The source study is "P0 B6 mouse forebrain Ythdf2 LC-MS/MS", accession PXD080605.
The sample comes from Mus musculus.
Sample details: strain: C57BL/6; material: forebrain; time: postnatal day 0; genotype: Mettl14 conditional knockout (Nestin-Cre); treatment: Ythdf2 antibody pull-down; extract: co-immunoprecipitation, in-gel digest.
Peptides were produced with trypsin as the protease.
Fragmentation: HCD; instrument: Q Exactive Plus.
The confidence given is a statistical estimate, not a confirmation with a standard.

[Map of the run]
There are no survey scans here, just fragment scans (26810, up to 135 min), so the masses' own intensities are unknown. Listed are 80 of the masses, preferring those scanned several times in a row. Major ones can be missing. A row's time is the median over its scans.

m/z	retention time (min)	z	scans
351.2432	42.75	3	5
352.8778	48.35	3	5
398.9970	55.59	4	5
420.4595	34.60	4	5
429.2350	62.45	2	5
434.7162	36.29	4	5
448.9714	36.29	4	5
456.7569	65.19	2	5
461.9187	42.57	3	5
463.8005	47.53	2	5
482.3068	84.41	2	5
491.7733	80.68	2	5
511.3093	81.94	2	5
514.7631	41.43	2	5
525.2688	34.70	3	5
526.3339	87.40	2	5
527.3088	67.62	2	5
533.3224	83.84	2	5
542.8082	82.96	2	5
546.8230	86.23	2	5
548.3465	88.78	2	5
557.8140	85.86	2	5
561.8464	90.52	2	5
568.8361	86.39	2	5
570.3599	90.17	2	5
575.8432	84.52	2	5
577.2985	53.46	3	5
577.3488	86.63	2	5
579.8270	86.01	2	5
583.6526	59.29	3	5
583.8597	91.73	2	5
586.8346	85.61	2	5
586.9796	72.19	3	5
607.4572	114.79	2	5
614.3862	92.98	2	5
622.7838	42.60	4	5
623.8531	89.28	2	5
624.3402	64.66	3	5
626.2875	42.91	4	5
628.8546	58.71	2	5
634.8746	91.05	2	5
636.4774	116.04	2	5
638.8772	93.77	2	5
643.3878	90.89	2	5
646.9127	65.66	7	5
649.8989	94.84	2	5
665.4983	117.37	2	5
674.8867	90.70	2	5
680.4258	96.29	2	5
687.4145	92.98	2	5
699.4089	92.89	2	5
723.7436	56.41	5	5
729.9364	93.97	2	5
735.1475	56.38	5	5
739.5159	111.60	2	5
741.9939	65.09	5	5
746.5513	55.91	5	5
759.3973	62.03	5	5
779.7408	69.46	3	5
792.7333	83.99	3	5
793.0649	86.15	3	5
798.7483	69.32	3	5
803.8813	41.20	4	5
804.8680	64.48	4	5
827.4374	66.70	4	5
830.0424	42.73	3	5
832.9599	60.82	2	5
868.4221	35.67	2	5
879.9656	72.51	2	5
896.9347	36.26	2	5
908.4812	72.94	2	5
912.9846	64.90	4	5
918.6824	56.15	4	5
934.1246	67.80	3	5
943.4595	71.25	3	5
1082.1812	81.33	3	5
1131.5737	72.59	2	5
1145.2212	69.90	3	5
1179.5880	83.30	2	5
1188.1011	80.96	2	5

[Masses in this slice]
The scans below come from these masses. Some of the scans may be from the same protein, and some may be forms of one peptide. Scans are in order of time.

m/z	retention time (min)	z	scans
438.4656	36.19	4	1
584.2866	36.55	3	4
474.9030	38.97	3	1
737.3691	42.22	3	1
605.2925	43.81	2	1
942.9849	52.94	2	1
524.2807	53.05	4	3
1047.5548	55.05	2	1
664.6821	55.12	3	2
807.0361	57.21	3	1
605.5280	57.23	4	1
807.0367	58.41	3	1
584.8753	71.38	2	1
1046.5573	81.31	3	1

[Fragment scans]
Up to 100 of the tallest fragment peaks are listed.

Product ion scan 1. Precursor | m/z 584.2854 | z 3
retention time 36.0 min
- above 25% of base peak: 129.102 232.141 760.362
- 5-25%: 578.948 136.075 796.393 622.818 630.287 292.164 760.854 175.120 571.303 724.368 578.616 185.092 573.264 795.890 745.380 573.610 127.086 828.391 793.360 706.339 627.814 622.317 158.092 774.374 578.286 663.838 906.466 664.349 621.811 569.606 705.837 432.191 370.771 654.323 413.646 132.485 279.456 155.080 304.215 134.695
Leading candidate: [+57.0215]-RTEEGPTLSYGRDGR
Confidence: possible, 45%
Other contenders: RTE[+57.0215]EGPTLSYGRDGR (unlikely, 20%)
The doubt is over which residue is modified.
Assignments for the leading candidate: imm Y = 136.075, b2++ = 158.092, y1+ = 175.120, y2+ = 232.141, b4+ = 573.264, prec-H2O+++ = 578.286, prec-NH3+++ = 578.616, prec-NH3+++ 13C = 578.948, b5+ = 630.287, y12++ = 654.323, b13++ = 760.362, y14-NH3++ = 760.854, y7-NH3+ = 793.360, b7+ = 828.391

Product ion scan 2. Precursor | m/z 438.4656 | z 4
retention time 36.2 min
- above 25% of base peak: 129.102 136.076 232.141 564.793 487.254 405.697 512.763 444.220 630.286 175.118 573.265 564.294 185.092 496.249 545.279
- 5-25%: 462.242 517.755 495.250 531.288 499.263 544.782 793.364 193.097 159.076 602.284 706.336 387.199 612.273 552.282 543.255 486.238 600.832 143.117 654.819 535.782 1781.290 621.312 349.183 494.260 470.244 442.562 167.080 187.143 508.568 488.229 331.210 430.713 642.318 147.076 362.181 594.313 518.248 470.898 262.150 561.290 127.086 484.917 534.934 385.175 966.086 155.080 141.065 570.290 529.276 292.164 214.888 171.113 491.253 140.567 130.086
Leading candidate: [+57.0215]-RTEEGPTLSYGRDGR
Confidence: possible, 50%
Other contenders: RTE[+57.0215]EGPTLSYGRDGR (unlikely, 10%); RTEE[+57.0215]GPTLSYGRDGR (unlikely, 10%)
The doubt is over which residue is modified.
Assignments for the leading candidate: imm Y = 136.076, y1+ = 175.118, y2+ = 232.141, y6++ = 362.181, EGPT internal = 385.175, y7++ = 405.697, b3+ = 444.220, y8++ = 462.242, y4-NH3+ = 486.238, y9++ = 512.763, y10-H2O++ = 552.282, y10++ = 561.290, b4+ = 573.265, b5-H2O+ = 612.273, b5+ = 630.286, y7-NH3+ = 793.364

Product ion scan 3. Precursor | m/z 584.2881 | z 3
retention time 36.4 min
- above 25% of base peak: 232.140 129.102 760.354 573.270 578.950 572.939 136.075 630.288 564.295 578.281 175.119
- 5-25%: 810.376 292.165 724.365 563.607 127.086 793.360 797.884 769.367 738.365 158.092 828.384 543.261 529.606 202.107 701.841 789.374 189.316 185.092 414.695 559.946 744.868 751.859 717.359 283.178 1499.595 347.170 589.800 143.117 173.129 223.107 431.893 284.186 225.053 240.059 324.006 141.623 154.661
Leading candidate: [+57.0215]-RTEEGPTLSYGRDGR
Confidence: possible, 50%
Other contenders: RTE[+57.0215]EGPTLSYGRDGR (unlikely, 10%); RTEE[+57.0215]GPTLSYGRDGR (unlikely, 10%)
The doubt is over which residue is modified.
Assignments for the leading candidate: imm Y = 136.075, b2++ = 158.092, y1+ = 175.119, y2+ = 232.140, y3+ = 347.170, b7++ = 414.695, y5-NH3+ = 543.261, b4+ = 573.270, prec-H2O+++ = 578.281, y11++ = 589.800, b5+ = 630.288, b13-NH3++ = 751.859, b13++ = 760.354, y14++ = 769.367, y7-NH3+ = 793.360, y7+ = 810.376, b7+ = 828.384

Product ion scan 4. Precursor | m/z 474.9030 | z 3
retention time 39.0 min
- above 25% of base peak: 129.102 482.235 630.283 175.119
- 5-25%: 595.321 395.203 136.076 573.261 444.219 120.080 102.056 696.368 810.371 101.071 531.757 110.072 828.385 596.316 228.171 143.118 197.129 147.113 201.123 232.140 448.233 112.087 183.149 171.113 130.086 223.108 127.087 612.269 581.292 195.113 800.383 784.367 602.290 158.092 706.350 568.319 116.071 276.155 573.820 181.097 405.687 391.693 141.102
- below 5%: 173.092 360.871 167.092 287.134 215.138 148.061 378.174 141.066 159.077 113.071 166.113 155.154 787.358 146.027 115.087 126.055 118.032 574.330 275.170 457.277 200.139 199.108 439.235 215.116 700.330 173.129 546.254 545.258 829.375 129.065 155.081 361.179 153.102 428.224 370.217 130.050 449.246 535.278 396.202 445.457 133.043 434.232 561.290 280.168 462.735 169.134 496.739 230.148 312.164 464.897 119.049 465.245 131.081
Leading candidate: RTE[+57.0215]EGPTLSYGR
Confidence: possible, 50%
Other contenders: [+57.0215]-RTEEGPTLSYGR (unlikely, 20%)
The doubt is over which residue is modified.
Assignments for the leading candidate: imm E = 102.056, imm R-NH3 = 112.087, imm Y = 136.076, y1-NH3+ = 158.092, y1+ = 175.119, y2-NH3+ = 215.116, y2+ = 232.140, b4++ = 287.134, y3-NH3+ = 378.174, y3+ = 395.203, b7-H2O++ = 405.687, b3+ = 444.219, y4+ = 482.235, b4+ = 573.261, y5+ = 595.321, a5+ = 602.290, b5-H2O+ = 612.269, b5+ = 630.283, y6+ = 696.368, a7+ = 800.383, b7-H2O+ = 810.371, b7+ = 828.385

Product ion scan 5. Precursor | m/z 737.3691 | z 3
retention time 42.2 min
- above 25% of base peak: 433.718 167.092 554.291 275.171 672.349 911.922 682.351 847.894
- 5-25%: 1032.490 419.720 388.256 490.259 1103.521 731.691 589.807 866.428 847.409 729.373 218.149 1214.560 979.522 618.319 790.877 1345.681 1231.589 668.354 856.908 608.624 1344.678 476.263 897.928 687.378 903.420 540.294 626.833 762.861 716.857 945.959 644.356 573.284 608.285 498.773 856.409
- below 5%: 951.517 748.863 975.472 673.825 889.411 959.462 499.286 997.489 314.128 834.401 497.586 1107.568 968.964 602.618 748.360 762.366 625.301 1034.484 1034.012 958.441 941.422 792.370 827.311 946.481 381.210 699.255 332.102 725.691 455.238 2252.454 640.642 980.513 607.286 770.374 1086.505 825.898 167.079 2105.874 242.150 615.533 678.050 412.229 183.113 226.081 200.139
Leading candidate: [+42.0106]-M[+15.9949]REIVHIQIGQC[+57.0215]GNQIGAK
Confidence: probable, 90%
Assignments: y2-H2O+ = 200.139, y2+ = 218.149, IGA internal = 242.150, y3+ = 275.171, C[+57.0215]GN internal = 332.102, y4+ = 388.256, y5-NH3+ = 499.286, y11++ = 573.284, b11++ = 682.351, y7+ = 687.378, prec-NH3+++ = 731.691, b12++ = 762.366, b12++ 13C = 762.861, b13++ = 790.877, y8+ = 847.409, b14++ = 847.894, b15-NH3++ = 903.420, b15++ = 911.922, y9-NH3+ = 958.441, b16-H2O++ = 959.462, y9+ = 975.472, y10+ = 1032.490, b11-H2O+ = 1345.681

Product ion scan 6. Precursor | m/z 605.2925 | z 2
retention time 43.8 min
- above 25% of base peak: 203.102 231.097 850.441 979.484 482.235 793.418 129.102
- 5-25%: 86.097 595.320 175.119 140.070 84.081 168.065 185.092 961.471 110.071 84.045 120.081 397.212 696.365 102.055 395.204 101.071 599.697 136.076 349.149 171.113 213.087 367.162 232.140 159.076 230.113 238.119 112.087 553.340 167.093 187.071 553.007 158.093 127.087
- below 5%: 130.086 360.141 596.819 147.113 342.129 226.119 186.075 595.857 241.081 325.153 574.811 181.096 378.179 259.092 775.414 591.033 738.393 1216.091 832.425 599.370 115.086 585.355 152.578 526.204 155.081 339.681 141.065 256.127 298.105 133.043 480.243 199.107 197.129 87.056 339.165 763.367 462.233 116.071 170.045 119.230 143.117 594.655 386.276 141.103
Leading candidate: TEEGPTLSYGR
Confidence: confident, 99%
Assignments: imm E-H2O = 84.045, imm L/I = 86.097, imm E = 102.055, imm R-NH3 = 112.087, GP-CO internal = 127.087, imm Y = 136.076, GP internal = 155.081, y1-NH3+ = 158.093, EG-CO internal = 159.076, PT-CO internal = 171.113, y1+ = 175.119, PT-H2O internal = 181.096, EG internal = 187.071, PT internal = 199.107, a2+ = 203.102, b2-H2O+ = 213.087, b2+ = 231.097, y2+ = 232.140, GPT-H2O internal = 238.119, EE-H2O internal = 241.081, GPT internal = 256.127, EE internal = 259.092, y6-H2O++ = 339.681, b3-H2O+ = 342.129, b3+ = 360.141, y3-NH3+ = 378.179, y3+ = 395.204, y7++ = 397.212, y4+ = 482.235, y5+ = 595.320, y6+ = 696.365, y7-H2O+ = 775.414, y7+ = 793.418, y8-H2O+ = 832.425, y8+ = 850.441, y9-H2O+ = 961.471, y9+ = 979.484

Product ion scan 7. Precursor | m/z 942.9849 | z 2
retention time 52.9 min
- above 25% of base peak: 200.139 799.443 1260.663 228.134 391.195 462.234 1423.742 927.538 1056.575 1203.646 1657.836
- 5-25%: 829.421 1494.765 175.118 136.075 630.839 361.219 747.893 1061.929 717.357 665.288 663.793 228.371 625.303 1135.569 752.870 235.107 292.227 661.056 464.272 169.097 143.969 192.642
Leading candidate: LNYAENLLRHKENDR
Confidence: probable, 90%
Assignments: imm Y = 136.075, y1+ = 175.118, a2+ = 200.139, b2+ = 228.134, YA internal = 235.107, b3+ = 391.195, b4+ = 462.234, y12++ = 747.893, y13++ = 829.421, y11+ = 1423.742, y12+ = 1494.765, y13+ = 1657.836

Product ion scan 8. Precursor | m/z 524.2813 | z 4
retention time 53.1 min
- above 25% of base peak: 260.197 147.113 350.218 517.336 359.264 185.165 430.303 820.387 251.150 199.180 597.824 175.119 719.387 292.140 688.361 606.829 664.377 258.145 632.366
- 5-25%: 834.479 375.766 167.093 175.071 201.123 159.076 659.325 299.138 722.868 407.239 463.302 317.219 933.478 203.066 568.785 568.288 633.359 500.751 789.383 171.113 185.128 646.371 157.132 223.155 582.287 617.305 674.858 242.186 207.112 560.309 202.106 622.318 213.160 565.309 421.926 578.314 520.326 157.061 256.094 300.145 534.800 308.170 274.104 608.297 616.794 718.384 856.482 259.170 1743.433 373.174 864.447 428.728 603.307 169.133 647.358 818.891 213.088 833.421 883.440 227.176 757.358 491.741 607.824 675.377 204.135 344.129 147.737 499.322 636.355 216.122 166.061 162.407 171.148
Leading candidate: VIHLSNLPH[+57.0215]SGYSDSAVLK
Confidence: possible, 50%
Assignments: y1+ = 147.113, SA internal = 159.076, AV internal = 171.113, SD-CO internal = 175.071, a2+ = 185.165, LS internal = 201.123, SD internal = 203.066, b2+ = 213.160, IH-CO internal = 223.155, y2-H2O+ = 242.186, IH internal = 251.150, DSA-H2O internal = 256.094, SAV internal = 258.145, y5++ = 259.170, y2+ = 260.197, DSA internal = 274.104, PH[+57.0215] internal = 292.140, y6-NH3++ = 308.170, b3+ = 350.218, y3+ = 359.264, DSAV internal = 373.174, y4+ = 430.303, b4+ = 463.302, y5-H2O+ = 499.322, y5+ = 517.336, b9++ = 534.800, b10++ = 578.314, b11-H2O++ = 597.824, b11++ = 606.829, y6+ = 632.366, b6-H2O+ = 646.371, b6-NH3+ = 647.358, y12++ = 659.325, b6+ = 664.377, b12++ = 688.361, y7+ = 719.387, b13-H2O++ = 722.868, b14++ = 789.383, y8-H2O+ = 864.447

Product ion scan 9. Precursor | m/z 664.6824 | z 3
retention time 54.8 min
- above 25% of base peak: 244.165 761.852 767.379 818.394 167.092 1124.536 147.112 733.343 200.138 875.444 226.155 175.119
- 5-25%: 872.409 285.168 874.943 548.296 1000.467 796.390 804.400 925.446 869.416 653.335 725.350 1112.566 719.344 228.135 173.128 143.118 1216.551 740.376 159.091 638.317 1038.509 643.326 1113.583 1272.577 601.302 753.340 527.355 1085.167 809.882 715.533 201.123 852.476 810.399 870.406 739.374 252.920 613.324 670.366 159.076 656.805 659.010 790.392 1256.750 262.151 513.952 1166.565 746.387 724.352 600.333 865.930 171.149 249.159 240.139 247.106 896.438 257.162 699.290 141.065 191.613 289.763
Leading candidate: RGAPPSSNIEDFH[+57.0215]GLLPK
Confidence: likely, 65%
Assignments: y1+ = 147.112, b4++ = 191.613, NI-CO internal = 200.138, y2-H2O+ = 226.155, NI internal = 228.135, b5++ = 240.139, y2+ = 244.165, b3+ = 285.168, y5+ = 527.355, b6-H2O+ = 548.296, y10++ = 613.324, b7+ = 653.335, prec-NH3+++ = 659.010, y11++ = 670.366, b13-H2O++ = 724.352, b13++ = 733.343, b14-NH3++ = 753.340, b14++ = 761.852, b8+ = 767.379, b15-NH3++ = 809.882, b15++ = 818.394, b16-H2O++ = 865.930, b16++ = 874.943, b16++ 13C = 875.444, y9+ = 1112.566, b11+ = 1124.536

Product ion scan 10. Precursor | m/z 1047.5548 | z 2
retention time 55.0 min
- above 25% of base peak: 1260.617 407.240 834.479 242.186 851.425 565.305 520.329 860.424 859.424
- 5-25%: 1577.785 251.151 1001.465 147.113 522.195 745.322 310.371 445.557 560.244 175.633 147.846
Leading candidate: [+57.0215]-VIHLSNLPHSGYSDSAVLK
Confidence: unlikely, 30%
Other contenders: VIH[+57.0215]LSNLPHSGYSDSAVLK (unlikely, 5%)
The doubt is over which residue is modified.
Assignments for the leading candidate: y1+ = 147.113, a2+ = 242.186, IH internal = 251.151, b3+ = 407.240, b4+ = 520.329, b7+ = 834.479, b16-H2O++ = 859.424, y12+ = 1260.617, b14+ = 1577.785

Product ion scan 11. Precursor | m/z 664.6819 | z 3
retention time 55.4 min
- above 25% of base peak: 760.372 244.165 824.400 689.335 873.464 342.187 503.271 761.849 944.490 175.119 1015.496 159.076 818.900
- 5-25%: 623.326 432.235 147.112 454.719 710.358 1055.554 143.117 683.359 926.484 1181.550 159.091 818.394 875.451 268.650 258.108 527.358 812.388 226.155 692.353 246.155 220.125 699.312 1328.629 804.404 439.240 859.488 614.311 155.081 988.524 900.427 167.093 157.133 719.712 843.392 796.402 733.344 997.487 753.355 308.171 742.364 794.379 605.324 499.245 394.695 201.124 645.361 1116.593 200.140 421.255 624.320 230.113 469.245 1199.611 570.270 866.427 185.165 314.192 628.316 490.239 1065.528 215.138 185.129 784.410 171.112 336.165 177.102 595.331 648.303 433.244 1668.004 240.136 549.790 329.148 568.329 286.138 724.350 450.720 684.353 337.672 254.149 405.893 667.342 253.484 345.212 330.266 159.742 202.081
Leading candidate: [+57.0215]-RGAPPSSNIEDFHGLLPK
Confidence: likely, 70%
Assignments: y1+ = 147.112, b4++ = 220.125, y2-H2O+ = 226.155, y2+ = 244.165, b5++ = 268.650, HGL internal = 308.171, a3+ = 314.192, b3+ = 342.187, HGLL internal = 421.255, b4+ = 439.240, b9++ = 469.245, y5+ = 527.358, a6+ = 595.331, b6+ = 623.326, b7-H2O+ = 692.353, b7+ = 710.358, b13++ = 733.344, b14++ = 761.849, a8+ = 796.402, b15++ = 818.394, b15++ 13C = 818.900, b8+ = 824.400, b16-NH3++ = 866.427, y9+ = 1055.554, b11+ = 1181.550, b12+ = 1328.629

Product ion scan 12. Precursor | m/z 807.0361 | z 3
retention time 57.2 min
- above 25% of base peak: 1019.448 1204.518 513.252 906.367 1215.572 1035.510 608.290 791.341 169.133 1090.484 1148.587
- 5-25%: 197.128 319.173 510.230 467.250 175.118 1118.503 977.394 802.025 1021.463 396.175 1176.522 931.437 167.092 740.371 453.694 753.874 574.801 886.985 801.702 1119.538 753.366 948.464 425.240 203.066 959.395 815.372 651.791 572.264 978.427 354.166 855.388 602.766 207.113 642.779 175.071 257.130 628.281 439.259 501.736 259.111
Leading candidate: DSFDDRGPSLNPVLDYDH[+57.0215]GSR
Confidence: likely, 75%
Assignments: PV-CO internal = 169.133, a2+ = 175.071, y1+ = 175.118, PV internal = 197.128, b2+ = 203.066, y4++ = 257.130, y3+ = 319.173, y6++ = 396.175, PVLD internal = 425.240, y8++ = 510.230, y4+ = 513.252, b11++ = 602.766, y10++ = 608.290, y5+ = 628.281, b12-NH3++ = 642.779, y6+ = 791.341, y7+ = 906.367, b9+ = 977.394, y8+ = 1019.448, b10+ = 1090.484, a11+ = 1176.522, b11+ = 1204.518, y10+ = 1215.572

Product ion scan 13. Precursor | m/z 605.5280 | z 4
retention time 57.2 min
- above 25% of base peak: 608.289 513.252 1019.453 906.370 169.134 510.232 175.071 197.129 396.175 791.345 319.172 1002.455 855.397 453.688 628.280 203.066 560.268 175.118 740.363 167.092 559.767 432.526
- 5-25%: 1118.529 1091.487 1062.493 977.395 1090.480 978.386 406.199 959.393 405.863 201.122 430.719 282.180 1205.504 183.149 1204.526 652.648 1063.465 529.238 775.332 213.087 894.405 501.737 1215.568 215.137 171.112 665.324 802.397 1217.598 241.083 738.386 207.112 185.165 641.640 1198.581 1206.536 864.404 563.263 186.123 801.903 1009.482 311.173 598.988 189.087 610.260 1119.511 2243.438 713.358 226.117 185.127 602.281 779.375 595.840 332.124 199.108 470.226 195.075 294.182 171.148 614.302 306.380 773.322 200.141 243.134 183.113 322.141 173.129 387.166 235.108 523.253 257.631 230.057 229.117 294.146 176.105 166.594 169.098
Leading candidate: DSFDDRGPSLNPVLDYDH[+57.0215]GSR
Confidence: likely, 75%
Assignments: PV-CO internal = 169.134, SL-CO internal = 173.129, a2+ = 175.071, y1+ = 175.118, SL-H2O internal = 183.113, PV internal = 197.129, SL internal = 201.122, b2+ = 203.066, SF-CO internal = 207.112, LD internal = 229.117, SF internal = 235.108, NPV internal = 311.173, y3+ = 319.172, a3+ = 322.141, b3-H2O+ = 332.124, y6-H2O++ = 387.166, y6++ = 396.175, y10+++ = 405.863, y10+++ 13C = 406.199, y7++ = 453.688, y8++ = 510.232, y4+ = 513.252, y9++ = 559.767, y9++ 13C = 560.268, y10++ = 608.289, y5+ = 628.280, y6+ = 791.345, y7+ = 906.370, b9-H2O+ = 959.393, b9+ = 977.395, y8+ = 1019.453, b10+ = 1090.480, b10+ 13C = 1091.487, y9+ = 1118.529, b11+ = 1204.526, y10+ = 1215.568

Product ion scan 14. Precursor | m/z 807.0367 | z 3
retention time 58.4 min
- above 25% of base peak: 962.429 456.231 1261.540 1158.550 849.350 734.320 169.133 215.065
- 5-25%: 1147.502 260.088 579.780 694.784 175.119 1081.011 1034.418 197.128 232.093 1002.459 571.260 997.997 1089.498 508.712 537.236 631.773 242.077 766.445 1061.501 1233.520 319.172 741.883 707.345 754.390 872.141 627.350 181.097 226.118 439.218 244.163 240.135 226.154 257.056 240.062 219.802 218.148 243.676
Leading candidate: [+57.0215]-DSFDDRGPSLNPVLDYDHGSR
Confidence: possible, 60%
Other contenders: D[+57.0215]SFDDRGPSLNPVLDYDHGSR (unlikely, 10%)
The doubt is over which residue is modified.
Assignments for the leading candidate: PV-CO internal = 169.133, y1+ = 175.119, PV internal = 197.128, a2+ = 232.093, b2-H2O+ = 242.077, b2+ = 260.088, y3+ = 319.172, y4+ = 456.231, b9-H2O++ = 508.712, y5+ = 571.260, y10++ = 579.780, y6+ = 734.320, y7+ = 849.350, y8+ = 962.429, b9+ = 1034.418, y9+ = 1061.501, b10+ = 1147.502, y10+ = 1158.550, b11+ = 1261.540

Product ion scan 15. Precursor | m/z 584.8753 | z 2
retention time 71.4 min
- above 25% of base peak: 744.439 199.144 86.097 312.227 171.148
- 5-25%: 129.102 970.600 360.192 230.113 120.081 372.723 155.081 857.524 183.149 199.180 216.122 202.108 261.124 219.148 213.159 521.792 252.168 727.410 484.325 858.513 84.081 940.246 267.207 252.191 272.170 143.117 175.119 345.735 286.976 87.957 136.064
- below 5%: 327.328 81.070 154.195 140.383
Leading candidate: VVLIPYVLPR
Confidence: confident, 99%
Assignments: imm L/I = 86.097, a2+ = 171.148, y1+ = 175.119, b2+ = 199.144, VL internal = 213.159, PY internal = 261.124, y2+ = 272.170, b3+ = 312.227, PYV internal = 360.192, y6++ = 372.723, y4+ = 484.325, y6-NH3+ = 727.410, y6+ = 744.439, y7+ = 857.524, y8+ = 970.600

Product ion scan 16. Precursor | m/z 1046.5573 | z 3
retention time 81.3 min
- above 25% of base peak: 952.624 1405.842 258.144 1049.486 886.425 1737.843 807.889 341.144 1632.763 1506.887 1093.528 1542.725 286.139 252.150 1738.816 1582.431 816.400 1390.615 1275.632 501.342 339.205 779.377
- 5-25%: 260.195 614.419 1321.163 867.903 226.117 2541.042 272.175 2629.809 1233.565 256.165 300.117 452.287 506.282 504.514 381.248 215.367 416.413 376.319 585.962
Leading candidate: D[+57.0215]LDELSRYPEDKITPENLPQILLQLK
Confidence: unlikely, 20%
Other contenders: [+57.0215]-DLDELSRYPEDKITPENLPQILLQLK (unlikely, 15%)
The doubt is over which residue is modified.
Assignments for the leading candidate: PQ internal = 226.117, a2+ = 258.144, y2+ = 260.195, b2+ = 286.139, LPQ internal = 339.205, PEN internal = 341.144, LPQI internal = 452.287, y4+ = 501.342, y5+ = 614.419, b13-NH3++ = 807.889, b13++ = 816.400, b7+ = 886.425, y8+ = 952.624, b8+ = 1049.486, b18++ = 1093.528, b11+ = 1390.615, y12+ = 1405.842, y13+ = 1506.887

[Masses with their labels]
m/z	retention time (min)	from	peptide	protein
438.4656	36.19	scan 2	[+57.0215]-RTEEGPTLSYGRDGR (uncertain)	Matr3, if the peptide is right
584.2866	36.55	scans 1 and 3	[+57.0215]-RTEEGPTLSYGRDGR (only a guess)	Matr3, if the peptide is right
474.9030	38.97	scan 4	RTE[+57.0215]EGPTLSYGR (only a guess)	Matr3, if the peptide is right
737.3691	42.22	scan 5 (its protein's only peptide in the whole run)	[+42.0106]-M[+15.9949]REIVHIQIGQC[+57.0215]GNQIGAK	Tubb1 (rests on one peptide)
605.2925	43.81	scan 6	TEEGPTLSYGR	Matr3
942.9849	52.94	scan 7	LNYAENLLRHKENDR	Aacs
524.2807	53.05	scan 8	VIHLSNLPH[+57.0215]SGYSDSAVLK (uncertain)	Matr3, if the peptide is right
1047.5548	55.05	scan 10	[+57.0215]-VIHLSNLPHSGYSDSAVLK (only a guess)	Matr3, if the peptide is right
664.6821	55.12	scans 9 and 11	[+57.0215]-RGAPPSSNIEDFHGLLPK (uncertain)	Matr3, if the peptide is right
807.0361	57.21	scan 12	DSFDDRGPSLNPVLDYDH[+57.0215]GSR (uncertain)	Matr3, if the peptide is right
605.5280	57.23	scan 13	DSFDDRGPSLNPVLDYDH[+57.0215]GSR (uncertain)	Matr3, if the peptide is right
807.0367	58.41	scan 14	[+57.0215]-DSFDDRGPSLNPVLDYDHGSR (uncertain)	Matr3, if the peptide is right
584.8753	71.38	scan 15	VVLIPYVLPR	Aacs
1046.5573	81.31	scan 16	D[+57.0215]LDELSRYPEDKITPENLPQILLQLK (only a guess)	Matr3, if the peptide is right

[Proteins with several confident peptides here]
- Scans 7 and 15: 2 peptides of Acetoacetyl-CoA synthetase (Aacs, Q9D2R0). These scans cover residues 99-113 and 236-245 of its 672 residues.